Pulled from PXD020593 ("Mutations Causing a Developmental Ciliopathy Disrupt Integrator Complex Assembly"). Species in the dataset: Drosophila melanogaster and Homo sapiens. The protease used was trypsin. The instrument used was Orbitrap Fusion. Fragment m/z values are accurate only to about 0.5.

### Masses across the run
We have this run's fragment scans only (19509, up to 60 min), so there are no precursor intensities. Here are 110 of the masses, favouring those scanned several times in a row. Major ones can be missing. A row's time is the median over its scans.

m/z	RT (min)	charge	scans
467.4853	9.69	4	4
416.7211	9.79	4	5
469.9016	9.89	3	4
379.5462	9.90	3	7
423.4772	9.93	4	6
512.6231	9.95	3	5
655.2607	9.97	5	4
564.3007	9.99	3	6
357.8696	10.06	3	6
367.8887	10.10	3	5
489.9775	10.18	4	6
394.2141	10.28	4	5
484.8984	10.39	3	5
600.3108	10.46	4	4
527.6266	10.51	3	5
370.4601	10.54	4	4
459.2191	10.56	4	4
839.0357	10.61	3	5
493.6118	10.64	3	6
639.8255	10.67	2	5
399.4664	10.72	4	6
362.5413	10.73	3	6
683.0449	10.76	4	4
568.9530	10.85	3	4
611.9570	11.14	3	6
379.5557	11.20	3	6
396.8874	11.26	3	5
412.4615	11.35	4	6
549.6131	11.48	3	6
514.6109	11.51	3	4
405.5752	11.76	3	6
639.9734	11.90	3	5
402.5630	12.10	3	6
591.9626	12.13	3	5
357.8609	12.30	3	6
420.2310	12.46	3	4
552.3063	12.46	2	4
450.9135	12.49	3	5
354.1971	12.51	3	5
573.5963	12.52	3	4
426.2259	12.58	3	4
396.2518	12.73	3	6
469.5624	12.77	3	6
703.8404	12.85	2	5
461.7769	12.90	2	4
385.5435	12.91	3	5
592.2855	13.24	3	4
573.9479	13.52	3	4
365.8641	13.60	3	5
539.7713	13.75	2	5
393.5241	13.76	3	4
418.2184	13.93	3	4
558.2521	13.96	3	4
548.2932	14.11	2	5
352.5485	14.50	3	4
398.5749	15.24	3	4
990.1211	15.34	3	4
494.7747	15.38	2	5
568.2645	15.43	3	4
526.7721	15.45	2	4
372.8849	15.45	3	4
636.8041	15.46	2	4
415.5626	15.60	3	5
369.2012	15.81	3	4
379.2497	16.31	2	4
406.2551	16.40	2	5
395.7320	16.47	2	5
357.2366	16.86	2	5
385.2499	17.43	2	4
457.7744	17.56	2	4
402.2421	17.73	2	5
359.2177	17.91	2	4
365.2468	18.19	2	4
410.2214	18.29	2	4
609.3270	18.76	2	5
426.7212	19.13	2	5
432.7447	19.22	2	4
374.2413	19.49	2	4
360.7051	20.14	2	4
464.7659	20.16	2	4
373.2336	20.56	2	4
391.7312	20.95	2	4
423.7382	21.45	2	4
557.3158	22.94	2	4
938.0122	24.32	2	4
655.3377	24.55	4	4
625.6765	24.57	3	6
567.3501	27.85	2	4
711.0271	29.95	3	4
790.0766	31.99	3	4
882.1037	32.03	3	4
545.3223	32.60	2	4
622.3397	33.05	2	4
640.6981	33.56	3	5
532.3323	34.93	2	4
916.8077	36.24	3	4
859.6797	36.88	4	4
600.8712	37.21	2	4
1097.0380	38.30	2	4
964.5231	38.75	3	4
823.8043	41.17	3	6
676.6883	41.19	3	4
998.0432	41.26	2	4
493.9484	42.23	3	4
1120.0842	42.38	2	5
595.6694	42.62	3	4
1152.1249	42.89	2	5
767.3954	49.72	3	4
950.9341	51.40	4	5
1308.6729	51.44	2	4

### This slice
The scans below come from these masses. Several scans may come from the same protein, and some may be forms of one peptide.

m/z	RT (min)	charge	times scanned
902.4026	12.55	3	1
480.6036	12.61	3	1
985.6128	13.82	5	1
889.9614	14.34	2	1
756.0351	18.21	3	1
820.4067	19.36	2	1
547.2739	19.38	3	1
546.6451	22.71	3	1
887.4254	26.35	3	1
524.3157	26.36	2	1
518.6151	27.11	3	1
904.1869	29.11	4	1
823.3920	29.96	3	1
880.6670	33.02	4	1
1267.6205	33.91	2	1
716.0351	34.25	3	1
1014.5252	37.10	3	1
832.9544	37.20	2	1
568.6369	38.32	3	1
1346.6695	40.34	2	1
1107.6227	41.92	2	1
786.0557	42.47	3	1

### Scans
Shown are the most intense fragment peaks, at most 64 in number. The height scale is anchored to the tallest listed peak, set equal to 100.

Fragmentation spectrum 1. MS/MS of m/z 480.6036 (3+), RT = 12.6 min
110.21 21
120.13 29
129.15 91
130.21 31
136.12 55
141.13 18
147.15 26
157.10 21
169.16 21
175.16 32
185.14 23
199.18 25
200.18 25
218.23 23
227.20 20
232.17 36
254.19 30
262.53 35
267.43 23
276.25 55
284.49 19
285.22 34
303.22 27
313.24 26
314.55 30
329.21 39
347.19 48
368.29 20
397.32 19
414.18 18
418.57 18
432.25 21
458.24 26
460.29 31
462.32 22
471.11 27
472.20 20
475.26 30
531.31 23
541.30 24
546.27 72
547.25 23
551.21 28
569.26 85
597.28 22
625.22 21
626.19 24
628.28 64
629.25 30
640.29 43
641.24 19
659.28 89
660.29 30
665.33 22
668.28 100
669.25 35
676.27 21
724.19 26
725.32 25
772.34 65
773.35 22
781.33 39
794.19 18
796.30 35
Peak assignments: 668.28 [b6+]; 129.15 [a1+]; 659.28 [y6+]; 569.26 [b5+]; 546.27 [y5+]; 772.34 [y7+]; 347.19 [y3+]; 781.33 [b7+]; 669.25 [b6+ 13C]; 285.22 [b5++]; 475.26 [y4+]; 660.29 [y6+ 13C]; 254.19 [b2+]; 551.21 [b5-H2O+]; 458.24 [y4-NH3+]; 147.15 [y1+]; 541.30 [a5+]; 218.23 [y2+]; 773.35 [y7+ 13C]; 368.29 [b3+]
Candidates, best first:
  RPNNSVILAQEAK - confident
Protein: U5 small nuclear ribonucleoprotein 40 kDa protein (Dmel\CG3436, Q9VPL0, Drosophila melanogaster)

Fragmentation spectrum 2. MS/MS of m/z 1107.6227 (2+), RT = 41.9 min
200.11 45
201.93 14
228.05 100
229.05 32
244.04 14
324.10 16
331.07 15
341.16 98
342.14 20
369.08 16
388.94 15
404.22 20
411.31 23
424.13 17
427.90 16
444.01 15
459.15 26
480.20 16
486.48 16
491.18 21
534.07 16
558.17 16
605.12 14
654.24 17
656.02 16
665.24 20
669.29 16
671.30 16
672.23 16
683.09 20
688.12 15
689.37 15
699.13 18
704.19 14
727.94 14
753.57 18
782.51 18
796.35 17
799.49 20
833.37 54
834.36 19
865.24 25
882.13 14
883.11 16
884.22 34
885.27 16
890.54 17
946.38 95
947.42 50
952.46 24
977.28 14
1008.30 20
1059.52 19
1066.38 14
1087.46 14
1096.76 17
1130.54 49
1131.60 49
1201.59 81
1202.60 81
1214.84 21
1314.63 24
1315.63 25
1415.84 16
Peak assignments: 228.05 [b2+]; 341.16 [b3+]; 946.38 [y9+]; 1201.59 [y12+]; 833.37 [y8+]; 947.42 [y9+ 13C]; 1130.54 [y11+]; 200.11 [a2+]; 1315.63 [y13+ 13C]; 1314.63 [y13+]; 491.18 [y5+]; 404.22 [y4+]; 834.36 [y8+ 13C]; 1059.52 [y10+]; 654.24 [b6-NH3+]; 1415.84 [y14+]; 324.10 [b3-NH3+]; 671.30 [b6+]; 1066.38 [b10-H2O+]
Candidates, best first:
  NLISNEQTIAAIITQLSSAVK - confident
Protein: HDC10856 (HDC10856, Q4PLW3, Drosophila melanogaster)

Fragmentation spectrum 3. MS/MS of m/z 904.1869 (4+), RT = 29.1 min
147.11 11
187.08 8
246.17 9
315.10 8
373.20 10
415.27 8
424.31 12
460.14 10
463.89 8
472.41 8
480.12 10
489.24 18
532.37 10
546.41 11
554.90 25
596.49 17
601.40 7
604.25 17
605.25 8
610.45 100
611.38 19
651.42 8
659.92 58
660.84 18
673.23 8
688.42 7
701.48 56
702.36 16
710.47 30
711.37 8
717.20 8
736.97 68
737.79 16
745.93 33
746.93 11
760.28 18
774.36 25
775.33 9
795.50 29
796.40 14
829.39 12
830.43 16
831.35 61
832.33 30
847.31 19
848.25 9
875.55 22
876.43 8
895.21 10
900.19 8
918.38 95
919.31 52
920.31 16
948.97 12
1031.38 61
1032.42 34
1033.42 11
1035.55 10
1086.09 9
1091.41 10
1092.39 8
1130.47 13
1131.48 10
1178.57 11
Peak assignments: 610.45 [b11++]; 918.38 [y9+]; 831.35 [y8+]; 1031.38 [y10+]; 659.92 [b12++]; 919.31 [y9+ 13C]; 1032.42 [y10+ 13C]; 745.93 [b14++]; 832.33 [y8+ 13C]; 710.47 [b13++]; 795.50 [b15++]; 774.36 [y7+]; 875.55 [b16++]; 847.31 [b8+]; 489.24 [y4+]; 760.28 [b7+]; 604.25 [y5+]; 1130.47 [y11+]; 424.31 [b8++]; 948.97 [b17++]; 546.41 [b10++]; 1178.57 [b22++]; 147.11 [y1+]; 1091.41 [b10+]; 1131.48 [y11+ 13C]; 848.25 [b8+ 13C]; 775.33 [y7+ 13C]; 246.17 [y2+]; 1092.39 [b10+ 13C]; 717.20 [y6+]; 605.25 [y5+ 13C]
Candidates, best first:
  HAAHTLESPFQVTAVC(cam)FGDTGEQVISGGIDNEVK - confident
Protein: U5 small nuclear ribonucleoprotein 40 kDa protein (Dmel\CG3436, Q9VPL0, Drosophila melanogaster)

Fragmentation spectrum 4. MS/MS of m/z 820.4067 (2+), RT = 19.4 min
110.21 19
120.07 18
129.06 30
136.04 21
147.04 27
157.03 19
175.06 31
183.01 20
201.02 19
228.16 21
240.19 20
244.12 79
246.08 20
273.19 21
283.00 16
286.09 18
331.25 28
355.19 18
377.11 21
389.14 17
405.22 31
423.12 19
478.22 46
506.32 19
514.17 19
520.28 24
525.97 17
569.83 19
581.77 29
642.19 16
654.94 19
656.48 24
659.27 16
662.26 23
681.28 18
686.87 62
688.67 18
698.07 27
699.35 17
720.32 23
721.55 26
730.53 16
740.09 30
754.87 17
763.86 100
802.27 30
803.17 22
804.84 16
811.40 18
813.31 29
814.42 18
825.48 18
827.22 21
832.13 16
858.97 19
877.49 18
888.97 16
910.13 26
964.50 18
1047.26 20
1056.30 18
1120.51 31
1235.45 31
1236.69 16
Peak assignments: 763.86 [y15++]; 244.12 [y2+]; 686.87 [y13++]; 478.22 [y4+]; 1120.51 [y11+]; 405.22 [b4+]; 1235.45 [y12+]; 129.06 [y1-H2O+]; 581.77 [b12++]; 331.25 [y3+]; 147.04 [y1+]; 520.28 [b5+]; 377.11 [a4+]; 240.19 [a3+]; 120.07 [F immonium]; 877.49 [y8+ or b9+]; 811.40 [parent-H2O++]
Candidates, best first:
  LPGHN(deam)GSVNAVDFSPK - confident
Protein: U5 small nuclear ribonucleoprotein 40 kDa protein (Dmel\CG3436, Q9VPL0, Drosophila melanogaster)

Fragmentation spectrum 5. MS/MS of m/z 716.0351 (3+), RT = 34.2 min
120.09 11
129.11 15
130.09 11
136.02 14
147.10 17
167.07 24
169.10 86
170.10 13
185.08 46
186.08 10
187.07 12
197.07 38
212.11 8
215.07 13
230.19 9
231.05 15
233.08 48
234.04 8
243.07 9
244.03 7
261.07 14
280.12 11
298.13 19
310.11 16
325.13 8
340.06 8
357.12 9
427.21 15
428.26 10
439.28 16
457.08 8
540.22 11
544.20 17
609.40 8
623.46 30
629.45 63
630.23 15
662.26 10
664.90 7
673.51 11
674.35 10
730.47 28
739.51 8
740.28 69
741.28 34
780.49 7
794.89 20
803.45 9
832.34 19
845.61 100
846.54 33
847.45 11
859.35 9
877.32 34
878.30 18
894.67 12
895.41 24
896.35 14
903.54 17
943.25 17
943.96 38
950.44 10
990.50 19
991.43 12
Peak assignments: 845.61 [y14++ or b15++]; 740.28 [y6+]; 629.45 [y16+++]; 233.08 [a2+]; 943.96 [y16++]; 877.32 [y7+]; 741.28 [y6+ 13C]; 730.47 [y12++]; 895.41 [y15++]; 794.89 [y13++]; 990.50 [y8+]; 878.30 [y7+ 13C]; 147.10 [y1+]; 544.20 [y4+]; 310.11 [y2+]; 261.07 [b2+]; 136.02 [Y immonium]; 991.43 [y8+ 13C]; 120.09 [F immonium]; 540.22 [b5-H2O+]; 243.07 [b2-H2O+]; 859.35 [y7-H2O+]; 340.06 [b3-H2O+]; 609.40 [y10++]; 664.90 [y11-H2O++]
Candidates, best first:
  EMPVTELENLLHPVSFYK - confident
Protein: DNA-(apurinic or apyrimidinic site) lyase (CG9272, Q6NNV1, Drosophila melanogaster)

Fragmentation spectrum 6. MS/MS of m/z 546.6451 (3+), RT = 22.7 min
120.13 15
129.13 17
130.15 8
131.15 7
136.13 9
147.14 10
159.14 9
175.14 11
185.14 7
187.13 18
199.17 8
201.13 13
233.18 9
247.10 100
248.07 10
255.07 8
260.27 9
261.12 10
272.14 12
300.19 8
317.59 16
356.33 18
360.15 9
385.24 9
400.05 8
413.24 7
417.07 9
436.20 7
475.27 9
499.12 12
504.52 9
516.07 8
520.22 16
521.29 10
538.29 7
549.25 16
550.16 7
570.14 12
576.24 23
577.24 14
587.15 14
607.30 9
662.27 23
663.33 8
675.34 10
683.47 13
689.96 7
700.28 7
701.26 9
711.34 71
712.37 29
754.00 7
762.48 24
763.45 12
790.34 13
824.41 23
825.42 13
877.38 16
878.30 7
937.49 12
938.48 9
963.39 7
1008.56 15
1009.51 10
Peak assignments: 576.24 [y5+]; 662.27 [b6+]; 877.38 [y8+]; 549.25 [b5+]; 790.34 [y7+]; 675.34 [y6+]; 147.14 [y1+]; 260.27 [y2+]; 475.27 [y4+]; 663.33 [b6+ 13C]; 878.30 [y8+ 13C]; 963.39 [b9+]; 436.20 [b4+]; 754.00 [y14-H2O++]; 550.16 [b5+ 13C]; 689.96 [b13++]; 185.14 [b2+]
Candidates, best first:
  LAHNLLVSDVTSQLK - confident
Protein: Cullin 3, isoform F (Cul3, Q8IP45, Drosophila melanogaster)

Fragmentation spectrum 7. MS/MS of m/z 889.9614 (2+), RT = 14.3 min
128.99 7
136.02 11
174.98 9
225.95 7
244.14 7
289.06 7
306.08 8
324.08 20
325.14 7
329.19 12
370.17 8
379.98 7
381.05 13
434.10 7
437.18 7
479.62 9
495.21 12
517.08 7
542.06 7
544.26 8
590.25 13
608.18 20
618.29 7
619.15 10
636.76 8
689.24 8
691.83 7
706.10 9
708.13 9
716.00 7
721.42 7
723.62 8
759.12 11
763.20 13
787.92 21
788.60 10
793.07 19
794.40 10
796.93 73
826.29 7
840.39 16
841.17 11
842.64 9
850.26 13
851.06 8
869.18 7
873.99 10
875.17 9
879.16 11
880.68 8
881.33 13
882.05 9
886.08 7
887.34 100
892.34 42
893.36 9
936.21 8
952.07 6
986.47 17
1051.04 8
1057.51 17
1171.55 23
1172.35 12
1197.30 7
Peak assignments: 887.34 [y9+]; 796.93 [y16++]; 892.34 [b9+]; 1171.55 [y12+]; 324.08 [b3+]; 608.18 [b6+]; 1057.51 [y11+]; 986.47 [y10+]; 590.25 [b6-H2O+]; 381.05 [b4+]; 329.19 [y3+]; 1172.35 [y12+ 13C]; 495.21 [b5+]; 174.98 [y1+]; 893.36 [b9+ 13C]; 306.08 [b3-H2O+]; 880.68 [parent-H2O++]; 689.24 [y7+]; 517.08 [y5+]; 618.29 [y6+]
Candidates, best first:
  SVHGNLNAVPTATSTPGR - confident
Protein: MIP15309p (kuk-RB, D3DML4, Drosophila melanogaster)

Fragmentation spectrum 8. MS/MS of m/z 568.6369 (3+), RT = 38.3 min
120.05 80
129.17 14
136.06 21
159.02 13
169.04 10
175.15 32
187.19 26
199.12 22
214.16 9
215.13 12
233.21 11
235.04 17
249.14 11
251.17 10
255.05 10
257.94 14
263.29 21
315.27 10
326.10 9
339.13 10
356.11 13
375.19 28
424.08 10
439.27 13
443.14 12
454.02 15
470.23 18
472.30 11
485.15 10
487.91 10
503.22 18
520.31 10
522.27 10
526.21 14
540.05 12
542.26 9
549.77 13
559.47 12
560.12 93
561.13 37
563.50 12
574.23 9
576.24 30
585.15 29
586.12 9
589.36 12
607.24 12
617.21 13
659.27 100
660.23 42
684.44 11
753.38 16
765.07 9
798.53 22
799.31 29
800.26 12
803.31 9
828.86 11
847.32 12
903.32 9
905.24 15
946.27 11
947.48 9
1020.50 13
Peak assignments: 659.27 [y6+]; 560.12 [y5+]; 120.05 [F immonium]; 660.23 [y6+ 13C]; 561.13 [y5+ 13C]; 175.15 [y1+]; 799.31 [b7+]; 585.15 [b5+]; 375.19 [y3+]; 503.22 [y4+]; 905.24 [y8+]; 1020.50 [y9+]; 800.26 [b7+ 13C]; 215.13 [b2+]; 684.44 [b6+]; 946.27 [b8+]; 472.30 [b4+]; 485.15 [y4-H2O+]; 326.10 [b3-H2O+]; 586.12 [b5+ 13C]
Candidates, best first:
  TLEQLVDFVVGQAER - confident
Protein: Origin recognition complex subunit 3 (Orc3, Q9Y1B4, Drosophila melanogaster)

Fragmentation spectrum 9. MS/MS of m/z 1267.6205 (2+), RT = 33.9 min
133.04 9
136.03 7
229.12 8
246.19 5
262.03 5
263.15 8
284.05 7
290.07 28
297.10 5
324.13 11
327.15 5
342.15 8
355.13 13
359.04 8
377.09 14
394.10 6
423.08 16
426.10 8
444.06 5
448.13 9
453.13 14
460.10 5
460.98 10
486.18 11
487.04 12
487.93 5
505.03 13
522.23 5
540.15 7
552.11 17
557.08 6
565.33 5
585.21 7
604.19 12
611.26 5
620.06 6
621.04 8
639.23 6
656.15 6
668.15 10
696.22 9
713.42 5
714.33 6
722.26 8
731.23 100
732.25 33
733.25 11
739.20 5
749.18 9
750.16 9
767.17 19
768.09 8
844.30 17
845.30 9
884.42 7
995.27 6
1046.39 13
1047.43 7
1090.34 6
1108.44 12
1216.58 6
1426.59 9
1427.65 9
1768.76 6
Peak assignments: 731.23 [y7+]; 732.25 [y7+ 13C]; 767.17 [b6+]; 844.30 [y8+]; 552.11 [b4+]; 423.08 [b3+]; 377.09 [y3+]; 1046.39 [y10+]; 1108.44 [b9+]; 749.18 [b6-H2O+]; 1426.59 [y14+]; 448.13 [y4+]; 1427.65 [y14+ 13C]; 845.30 [y8+ 13C]; 263.15 [b2+]; 768.09 [b6+ 13C]; 359.04 [y3-H2O+]; 229.12 [y2-NH3+]; 621.04 [b5-H2O+]; 136.03 [Y immonium]; 1047.43 [y10+ 13C]; 884.42 [y17++]; 995.27 [b8+]; 1216.58 [y12+]; 1090.34 [b9-H2O+]; 639.23 [b5+]; 246.19 [y2+]; 739.20 [a6+]; 611.26 [a5+]
Candidates, best first:
  VYC(cam)ESQPMLPLGLSDIPGEAMVK - confident
Protein: Casein kinase II subunit beta (CkIIbeta, P08182, Drosophila melanogaster)

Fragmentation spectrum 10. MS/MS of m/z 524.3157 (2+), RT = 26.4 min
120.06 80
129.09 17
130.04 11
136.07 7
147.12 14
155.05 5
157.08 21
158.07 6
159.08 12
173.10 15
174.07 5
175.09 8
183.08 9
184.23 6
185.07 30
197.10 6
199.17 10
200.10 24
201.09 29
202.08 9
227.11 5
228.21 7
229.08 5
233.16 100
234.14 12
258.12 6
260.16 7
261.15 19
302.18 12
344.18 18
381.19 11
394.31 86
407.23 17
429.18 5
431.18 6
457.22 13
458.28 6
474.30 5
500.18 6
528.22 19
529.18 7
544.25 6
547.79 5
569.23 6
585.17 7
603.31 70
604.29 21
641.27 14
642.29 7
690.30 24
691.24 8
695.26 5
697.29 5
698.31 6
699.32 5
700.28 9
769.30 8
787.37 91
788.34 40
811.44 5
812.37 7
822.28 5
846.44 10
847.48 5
Peak assignments: 233.16 [a2+]; 787.37 [y7+]; 394.31 [y7++]; 603.31 [y5+]; 690.30 [y6+]; 604.29 [y5+ 13C]; 261.15 [b2+]; 407.23 [y3+]; 129.09 [y1-H2O+]; 641.27 [b6+]; 147.12 [y1+]; 302.18 [y5++]; 691.24 [y6+ 13C]; 769.30 [y7-H2O+]; 260.16 [y2+]; 642.29 [b6+ 13C]
Candidates, best first:
  FLPSPVFIK - confident
Protein: Cullin 3, isoform F (Cul3, Q8IP45, Drosophila melanogaster)

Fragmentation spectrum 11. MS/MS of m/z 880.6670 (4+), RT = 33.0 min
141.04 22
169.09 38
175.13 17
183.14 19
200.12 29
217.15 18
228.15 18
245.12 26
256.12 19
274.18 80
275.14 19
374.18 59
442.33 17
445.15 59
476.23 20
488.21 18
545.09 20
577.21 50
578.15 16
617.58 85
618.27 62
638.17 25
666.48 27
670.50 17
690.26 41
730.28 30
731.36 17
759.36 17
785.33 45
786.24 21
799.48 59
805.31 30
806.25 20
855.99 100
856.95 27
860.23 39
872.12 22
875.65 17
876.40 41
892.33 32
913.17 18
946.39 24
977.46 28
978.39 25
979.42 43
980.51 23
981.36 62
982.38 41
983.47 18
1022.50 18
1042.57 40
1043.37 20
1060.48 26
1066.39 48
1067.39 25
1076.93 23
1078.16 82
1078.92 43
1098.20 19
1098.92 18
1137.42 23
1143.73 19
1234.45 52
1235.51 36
Peak assignments: 855.99 [b14++]; 1078.16 [b18++]; 274.18 [y2+]; 981.36 [b8+]; 799.48 [b13++]; 1234.45 [y12+]; 577.21 [y5+]; 1066.39 [y10+]; 785.33 [b6+]; 979.42 [y9+]; 690.26 [y6+]; 876.40 [parent-H2O++++]; 982.38 [b8+ 13C]; 1042.57 [b17++]; 1235.51 [y12+ 13C]; 892.33 [y8+]; 805.31 [y7+]; 1060.48 [b9-H2O+]; 1067.39 [y10+ 13C]; 638.17 [b5+]; 980.51 [y9+ 13C]; 1137.42 [y11+]; 786.24 [b6+ 13C]; 476.23 [y4+]; 806.25 [y7+ 13C]; 1143.73 [b19++]; 256.12 [y2-H2O+]; 175.13 [y1+]; 670.50 [b11++]; 578.15 [y5+ 13C]
Candidates, best first:
  SYHHLFPVPNFEELPFEAMPASSSDLTSDVR - confident
Protein: General transcription factor IIH subunit (Ssl1, Q9VNP8, Drosophila melanogaster)

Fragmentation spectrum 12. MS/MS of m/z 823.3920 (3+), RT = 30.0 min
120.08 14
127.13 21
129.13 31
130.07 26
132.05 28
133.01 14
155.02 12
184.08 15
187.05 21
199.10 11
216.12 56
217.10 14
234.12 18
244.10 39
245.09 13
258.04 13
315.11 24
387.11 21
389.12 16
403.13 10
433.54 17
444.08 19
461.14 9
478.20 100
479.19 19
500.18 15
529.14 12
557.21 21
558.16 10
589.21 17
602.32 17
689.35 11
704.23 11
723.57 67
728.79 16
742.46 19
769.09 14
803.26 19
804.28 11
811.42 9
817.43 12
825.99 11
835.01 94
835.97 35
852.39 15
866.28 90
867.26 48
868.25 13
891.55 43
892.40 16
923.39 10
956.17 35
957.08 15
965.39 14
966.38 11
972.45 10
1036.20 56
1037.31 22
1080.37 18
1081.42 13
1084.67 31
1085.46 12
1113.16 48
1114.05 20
Peak assignments: 478.20 [y4+]; 835.01 [y14++]; 866.28 [y7+]; 723.57 [y18+++]; 216.12 [a2+]; 1036.20 [y17++]; 867.26 [y7+ 13C]; 1113.16 [y19++]; 891.55 [y15++]; 244.10 [b2+]; 956.17 [y16++]; 129.13 [y1-H2O+]; 1084.67 [y18++]; 557.21 [b10++ or y14+++]; 742.46 [y19+++]; 479.19 [y4+ 13C]; 234.12 [y2+]; 1080.37 [y9+]; 728.79 [y12++]; 120.08 [F immonium]; 965.39 [y8+]; 1081.42 [y9+ 13C]; 817.43 [parent-H2O+++]; 966.38 [y8+ 13C]; 461.14 [y4-NH3+]
Candidates, best first:
  GWGPC(cam)ELPDTFKDVPYQPFSK - confident
Protein: Eukaryotic translation initiation factor 3 subunit D-1 (eIF3d1, Q9VCK0, Drosophila melanogaster)

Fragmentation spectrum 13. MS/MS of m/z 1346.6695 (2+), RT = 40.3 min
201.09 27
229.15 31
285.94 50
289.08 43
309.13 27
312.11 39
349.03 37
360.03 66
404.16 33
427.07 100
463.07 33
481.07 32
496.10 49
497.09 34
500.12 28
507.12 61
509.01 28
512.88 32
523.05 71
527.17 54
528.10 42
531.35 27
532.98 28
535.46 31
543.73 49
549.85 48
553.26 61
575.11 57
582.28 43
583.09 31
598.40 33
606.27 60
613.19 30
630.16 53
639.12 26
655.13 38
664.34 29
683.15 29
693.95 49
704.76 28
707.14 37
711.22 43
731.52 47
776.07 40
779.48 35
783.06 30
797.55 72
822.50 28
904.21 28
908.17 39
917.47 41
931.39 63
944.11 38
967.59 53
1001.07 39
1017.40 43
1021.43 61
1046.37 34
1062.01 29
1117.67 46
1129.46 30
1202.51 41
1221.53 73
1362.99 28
Peak assignments: no ion series assigned
Candidates, best first: unidentified

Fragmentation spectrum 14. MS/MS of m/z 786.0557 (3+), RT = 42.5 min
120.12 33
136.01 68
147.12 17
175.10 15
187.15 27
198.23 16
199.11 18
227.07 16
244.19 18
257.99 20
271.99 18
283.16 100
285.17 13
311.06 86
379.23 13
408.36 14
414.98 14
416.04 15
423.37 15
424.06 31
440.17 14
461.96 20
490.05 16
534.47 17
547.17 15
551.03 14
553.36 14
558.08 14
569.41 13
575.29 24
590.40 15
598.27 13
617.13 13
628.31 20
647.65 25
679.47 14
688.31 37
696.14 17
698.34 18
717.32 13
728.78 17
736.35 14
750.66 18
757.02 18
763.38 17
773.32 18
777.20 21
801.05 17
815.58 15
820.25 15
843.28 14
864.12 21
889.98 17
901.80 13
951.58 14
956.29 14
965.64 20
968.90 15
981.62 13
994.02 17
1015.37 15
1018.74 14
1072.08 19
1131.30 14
Peak assignments: no ion series assigned
Candidates, best first: unassigned

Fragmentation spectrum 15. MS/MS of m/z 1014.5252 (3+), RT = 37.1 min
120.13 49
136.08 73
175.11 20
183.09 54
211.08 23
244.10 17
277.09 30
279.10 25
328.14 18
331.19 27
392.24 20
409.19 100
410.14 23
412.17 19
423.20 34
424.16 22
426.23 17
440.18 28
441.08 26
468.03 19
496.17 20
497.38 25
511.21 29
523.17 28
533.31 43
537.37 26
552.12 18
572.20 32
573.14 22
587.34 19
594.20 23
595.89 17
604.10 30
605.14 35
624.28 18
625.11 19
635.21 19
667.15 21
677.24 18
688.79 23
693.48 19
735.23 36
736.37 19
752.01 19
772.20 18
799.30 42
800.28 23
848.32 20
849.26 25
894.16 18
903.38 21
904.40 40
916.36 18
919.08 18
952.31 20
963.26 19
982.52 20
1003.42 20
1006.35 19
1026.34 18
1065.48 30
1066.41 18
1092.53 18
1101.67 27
Peak assignments: 409.19 [y3+]; 136.08 [Y immonium]; 183.09 [a2+]; 120.13 [F immonium]; 533.31 [b10++]; 735.23 [y5+]; 572.20 [y4+]; 1065.48 [b10+]; 211.08 [b2+]; 410.14 [y3+ 13C]; 496.17 [b5+]; 952.31 [b9+]; 175.11 [y1+]; 848.32 [y6+]; 963.26 [y7+]; 736.37 [y5+ 13C]; 1066.41 [b10+ 13C]
Candidates, best first:
  LPLTALQSQLFYIANNYQDIYYPHR - probable
Protein: LD24119p (A9UNG3, Drosophila melanogaster)

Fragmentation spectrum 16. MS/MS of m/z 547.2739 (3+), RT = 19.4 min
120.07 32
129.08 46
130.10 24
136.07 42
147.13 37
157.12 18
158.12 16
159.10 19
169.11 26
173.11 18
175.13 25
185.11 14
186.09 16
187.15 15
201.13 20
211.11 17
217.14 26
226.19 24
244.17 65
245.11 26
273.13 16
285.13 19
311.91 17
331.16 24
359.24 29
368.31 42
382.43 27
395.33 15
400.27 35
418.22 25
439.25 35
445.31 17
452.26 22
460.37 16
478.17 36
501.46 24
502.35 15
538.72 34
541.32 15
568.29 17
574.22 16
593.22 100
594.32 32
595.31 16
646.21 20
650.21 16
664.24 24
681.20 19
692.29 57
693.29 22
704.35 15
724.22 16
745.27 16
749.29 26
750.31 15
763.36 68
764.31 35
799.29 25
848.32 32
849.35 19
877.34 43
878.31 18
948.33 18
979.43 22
The same neutral mass as scan 4, at another charge and at about the same time. Recurring here: that scan's y1+, y2+, y3+ and y4+.
Peak assignments: 593.22 [y5+]; 763.36 [y7+ or b8+]; 244.17 [y2+]; 692.29 [y6+]; 129.08 [y1-H2O+]; 877.34 [y8+ or b9+]; 147.13 [y1+]; 478.17 [y4+]; 439.25 [b9++ or y8++]; 594.32 [y5+ 13C]; 120.07 [F immonium]; 382.43 [b8++ or y7++]; 331.16 [y3+]; 664.24 [b7+]; 693.29 [y6+ 13C]; 646.21 [b7-H2O+ or b13-H2O++]; 948.33 [b10+]; 211.11 [b2+]; 745.27 [y7-H2O+ or b8-H2O+]; 541.32 [parent-H2O+++]
Candidates, best first:
  LPGHN(deam)GSVNAVDFSPK - probable
Protein: U5 small nuclear ribonucleoprotein 40 kDa protein (Dmel\CG3436, Q9VPL0, Drosophila melanogaster)

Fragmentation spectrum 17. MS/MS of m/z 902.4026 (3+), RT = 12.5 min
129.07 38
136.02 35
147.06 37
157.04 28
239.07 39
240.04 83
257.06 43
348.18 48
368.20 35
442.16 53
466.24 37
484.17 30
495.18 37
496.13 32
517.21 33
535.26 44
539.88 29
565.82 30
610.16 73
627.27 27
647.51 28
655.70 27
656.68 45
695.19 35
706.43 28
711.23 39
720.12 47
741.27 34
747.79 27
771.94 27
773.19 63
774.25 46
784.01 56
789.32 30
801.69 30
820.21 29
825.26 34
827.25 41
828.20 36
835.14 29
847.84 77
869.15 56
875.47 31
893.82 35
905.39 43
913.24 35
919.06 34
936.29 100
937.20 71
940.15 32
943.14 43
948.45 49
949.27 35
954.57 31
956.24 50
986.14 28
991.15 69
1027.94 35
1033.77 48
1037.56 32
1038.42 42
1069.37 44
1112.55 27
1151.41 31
Peak assignments: 956.24 [y8+]; 1069.37 [y9+]; 711.23 [b13++]; 129.07 [y1-H2O+]; 147.06 [y1+]; 136.02 [Y immonium]; 741.27 [y6+]; 875.47 [b16++]; 484.17 [y4+]; 539.88 [b10++]; 647.51 [b12++]
Candidates, best first:
  ASQSHSSYTEQSQSQLQSEQYSSK - probable
Protein: SAXO downstream of blistered (Sdb, A1Z9M5, Drosophila melanogaster)

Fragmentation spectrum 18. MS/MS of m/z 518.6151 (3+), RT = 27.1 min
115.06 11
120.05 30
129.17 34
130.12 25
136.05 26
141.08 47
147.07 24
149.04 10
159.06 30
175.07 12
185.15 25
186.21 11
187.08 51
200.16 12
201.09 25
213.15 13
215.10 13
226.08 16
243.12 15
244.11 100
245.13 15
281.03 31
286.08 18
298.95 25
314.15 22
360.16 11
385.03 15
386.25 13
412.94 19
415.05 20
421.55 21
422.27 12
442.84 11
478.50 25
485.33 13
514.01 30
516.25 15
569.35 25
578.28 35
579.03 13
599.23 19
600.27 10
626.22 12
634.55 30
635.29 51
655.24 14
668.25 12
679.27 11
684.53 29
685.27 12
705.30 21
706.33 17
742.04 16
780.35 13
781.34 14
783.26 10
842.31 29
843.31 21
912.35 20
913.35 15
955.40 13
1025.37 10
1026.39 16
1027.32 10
Peak assignments: 244.11 [y2+]; 187.08 [b2+]; 635.29 [y11++]; 578.28 [y10++]; 159.06 [a2+]; 120.05 [F immonium]; 514.01 [y9++]; 684.53 [y12++]; 842.31 [y7+]; 478.50 [y8++]; 147.07 [y1+]; 705.30 [y6+]; 599.23 [b6+ or b11++]; 286.08 [b3+]; 742.04 [y13++]; 226.08 [y2-H2O+]; 955.40 [y8+]
Candidates, best first:
  ADVLEALHSNFLPK - confident
Protein: Cullin 3, isoform F (Cul3, Q8IP45, Drosophila melanogaster)

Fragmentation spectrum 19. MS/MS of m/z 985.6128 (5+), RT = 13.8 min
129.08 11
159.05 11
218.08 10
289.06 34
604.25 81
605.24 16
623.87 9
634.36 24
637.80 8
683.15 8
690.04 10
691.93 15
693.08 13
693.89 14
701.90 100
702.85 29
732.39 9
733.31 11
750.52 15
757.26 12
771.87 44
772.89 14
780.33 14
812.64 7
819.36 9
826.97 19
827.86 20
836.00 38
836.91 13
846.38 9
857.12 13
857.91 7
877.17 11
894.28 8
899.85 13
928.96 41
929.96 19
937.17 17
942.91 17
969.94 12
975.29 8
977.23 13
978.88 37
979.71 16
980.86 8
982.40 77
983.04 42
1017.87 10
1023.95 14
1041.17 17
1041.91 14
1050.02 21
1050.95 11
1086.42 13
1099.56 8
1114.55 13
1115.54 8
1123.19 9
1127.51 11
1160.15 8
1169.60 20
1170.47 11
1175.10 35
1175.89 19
Peak assignments: no ion series assigned
Candidates, best first: unidentified

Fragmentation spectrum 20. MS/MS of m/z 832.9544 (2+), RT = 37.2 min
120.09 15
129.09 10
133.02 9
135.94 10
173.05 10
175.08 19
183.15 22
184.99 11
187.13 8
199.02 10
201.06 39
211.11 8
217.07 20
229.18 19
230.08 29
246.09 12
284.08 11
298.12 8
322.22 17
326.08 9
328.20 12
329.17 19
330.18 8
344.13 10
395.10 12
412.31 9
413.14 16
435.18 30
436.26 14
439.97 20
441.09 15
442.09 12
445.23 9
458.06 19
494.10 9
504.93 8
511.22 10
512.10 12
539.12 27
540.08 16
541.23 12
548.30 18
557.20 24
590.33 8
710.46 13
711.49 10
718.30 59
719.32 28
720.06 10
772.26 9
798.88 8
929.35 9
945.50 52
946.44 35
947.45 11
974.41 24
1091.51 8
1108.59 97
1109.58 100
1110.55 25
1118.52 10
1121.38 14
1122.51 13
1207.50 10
Peak assignments: 1108.59 [y9+]; 718.30 [y6+]; 945.50 [y8+]; 201.06 [a2+]; 946.44 [y8+ 13C]; 435.18 [y3+]; 719.32 [y6+ 13C]; 539.12 [b5-H2O+]; 557.20 [b5+]; 458.06 [b4+]; 175.08 [y1+]; 229.18 [b2+]; 548.30 [y4+]; 322.22 [y2+]; 120.09 [F immonium]; 135.94 [Y immonium]; 344.13 [b3+]; 929.35 [b8-H2O+]; 326.08 [b3-H2O+]; 211.11 [b2-H2O+]; 1091.51 [y9-NH3+]
Candidates, best first:
  EVDNVYNLGLILFR - confident
Protein: Cullin 3, isoform F (Cul3, Q8IP45, Drosophila melanogaster)

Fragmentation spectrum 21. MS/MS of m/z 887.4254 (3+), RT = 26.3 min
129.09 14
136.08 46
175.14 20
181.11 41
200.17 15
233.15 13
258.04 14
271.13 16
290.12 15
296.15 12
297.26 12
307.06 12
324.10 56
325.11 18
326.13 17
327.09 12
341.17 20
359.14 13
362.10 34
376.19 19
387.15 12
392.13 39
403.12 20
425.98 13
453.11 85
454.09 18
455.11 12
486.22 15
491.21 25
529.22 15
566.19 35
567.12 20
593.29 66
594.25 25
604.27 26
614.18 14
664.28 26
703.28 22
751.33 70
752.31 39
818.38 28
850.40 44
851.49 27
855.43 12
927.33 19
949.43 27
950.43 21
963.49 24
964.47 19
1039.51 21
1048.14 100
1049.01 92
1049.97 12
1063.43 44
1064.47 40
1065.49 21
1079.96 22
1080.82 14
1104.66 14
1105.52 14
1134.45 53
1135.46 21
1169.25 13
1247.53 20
Peak assignments: 1048.14 [y19++]; 453.11 [b3+]; 751.33 [y7+]; 593.29 [y5+]; 324.10 [b2+]; 136.08 [Y immonium]; 850.40 [y8+]; 752.31 [y7+ 13C]; 566.19 [b4+]; 851.49 [y8+ 13C]; 664.28 [y6+]; 594.25 [y5+ 13C]; 963.49 [y9+]; 341.17 [y3-H2O+]; 175.14 [y1+]; 376.19 [y7++]; 454.09 [b3+ 13C]; 1104.66 [y20++]; 1169.25 [y21++]; 359.14 [y3+]; 297.26 [y5++]
Candidates, best first:
  YC(cam)ELPVEC(cam)QSC(cam)GLTLVSAPHLAR - confident
Protein: General transcription factor IIH subunit (Ssl1, Q9VNP8, Drosophila melanogaster)

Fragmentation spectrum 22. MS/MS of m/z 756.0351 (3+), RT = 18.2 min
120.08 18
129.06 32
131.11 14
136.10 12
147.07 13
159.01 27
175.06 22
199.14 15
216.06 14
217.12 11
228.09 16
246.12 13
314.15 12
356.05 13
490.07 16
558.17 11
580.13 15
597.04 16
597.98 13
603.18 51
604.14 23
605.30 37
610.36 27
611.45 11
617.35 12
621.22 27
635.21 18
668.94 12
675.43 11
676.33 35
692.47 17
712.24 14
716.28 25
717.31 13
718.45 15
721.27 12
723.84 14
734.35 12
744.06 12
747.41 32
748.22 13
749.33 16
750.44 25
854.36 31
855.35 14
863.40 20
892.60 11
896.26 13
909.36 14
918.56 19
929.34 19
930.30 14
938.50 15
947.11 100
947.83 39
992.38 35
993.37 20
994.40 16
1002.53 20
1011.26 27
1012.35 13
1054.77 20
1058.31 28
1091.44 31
Peak assignments: 947.11 [y16++]; 603.18 [y5+]; 992.38 [y8+]; 854.36 [y14++]; 1091.44 [y9+]; 159.01 [b2+]; 1011.26 [y17++]; 610.36 [y10++]; 716.28 [y6+]; 604.14 [y5+ 13C]; 175.06 [y1+]; 993.37 [y8+ 13C]; 1054.77 [y18++]; 863.40 [y7+]; 918.56 [y15++]; 120.08 [F immonium]; 723.84 [y12++]; 246.12 [b3+]; 717.31 [y6+ 13C]; 356.05 [b4-H2O+]
Candidates, best first:
  TGSQGQC(cam)TQVKVEFLGEQNR - confident
Protein: Small ribosomal subunit protein eS28 (RpS28b, Q9W334, Drosophila melanogaster)

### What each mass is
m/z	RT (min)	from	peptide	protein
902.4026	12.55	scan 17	ASQSHSSYTEQSQSQLQSEQYSSK	Sdb
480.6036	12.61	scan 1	RPNNSVILAQEAK	U5 small nuclear ribonucleoprotein 40 kDa protein (Q9VPL0)
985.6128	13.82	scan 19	not assigned	-
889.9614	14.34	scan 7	SVHGNLNAVPTATSTPGR	kuk-RB
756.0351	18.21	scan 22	TGSQGQC(cam)TQVKVEFLGEQNR	RpS28b
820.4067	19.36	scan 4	LPGHN(deam)GSVNAVDFSPK	U5 small nuclear ribonucleoprotein 40 kDa protein (Q9VPL0)
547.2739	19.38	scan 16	LPGHN(deam)GSVNAVDFSPK	U5 small nuclear ribonucleoprotein 40 kDa protein (Q9VPL0)
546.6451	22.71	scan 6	LAHNLLVSDVTSQLK	Cul3
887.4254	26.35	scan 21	YC(cam)ELPVEC(cam)QSC(cam)GLTLVSAPHLAR	Ssl1
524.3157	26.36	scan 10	FLPSPVFIK	Cul3
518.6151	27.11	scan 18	ADVLEALHSNFLPK	Cul3
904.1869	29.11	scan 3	HAAHTLESPFQVTAVC(cam)FGDTGEQVISGGIDNEVK	U5 small nuclear ribonucleoprotein 40 kDa protein (Q9VPL0)
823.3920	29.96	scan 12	GWGPC(cam)ELPDTFKDVPYQPFSK	eIF3d1
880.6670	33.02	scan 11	SYHHLFPVPNFEELPFEAMPASSSDLTSDVR	Ssl1
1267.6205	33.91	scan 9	VYC(cam)ESQPMLPLGLSDIPGEAMVK	CkIIbeta
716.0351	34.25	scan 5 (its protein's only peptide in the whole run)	EMPVTELENLLHPVSFYK	DNA-(apurinic or apyrimidinic site) lyase (Q6NNV1) (rests on one peptide)
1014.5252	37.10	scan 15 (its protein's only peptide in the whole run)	LPLTALQSQLFYIANNYQDIYYPHR	LD24119p (A9UNG3) (rests on one peptide)
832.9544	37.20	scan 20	EVDNVYNLGLILFR	Cul3
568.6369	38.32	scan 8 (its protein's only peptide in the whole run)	TLEQLVDFVVGQAER	Orc3 (rests on one peptide)
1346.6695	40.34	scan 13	not assigned	-
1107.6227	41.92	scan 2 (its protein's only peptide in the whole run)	NLISNEQTIAAIITQLSSAVK	HDC10856 (Q4PLW3) (rests on one peptide)
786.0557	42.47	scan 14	not assigned	-

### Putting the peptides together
- Scans 1, 3, 4 and 16: 3 peptides of U5 small nuclear ribonucleoprotein 40 kDa protein (Dmel\CG3436, Q9VPL0, Drosophila melanogaster). These scans cover residues 5-17, 174-207 and 312-327 of its 347 residues.
- Scans 6, 10, 18 and 20: 4 peptides of Cullin 3, isoform F (Cul3, Q8IP45, Drosophila melanogaster). These scans cover residues 250-263, 294-307, 883-897 and 900-908 of its 934 residues.
- Scans 11 and 21: 2 peptides of General transcription factor IIH subunit (Ssl1, Q9VNP8, Drosophila melanogaster). These scans cover residues 301-354 of its 438 residues.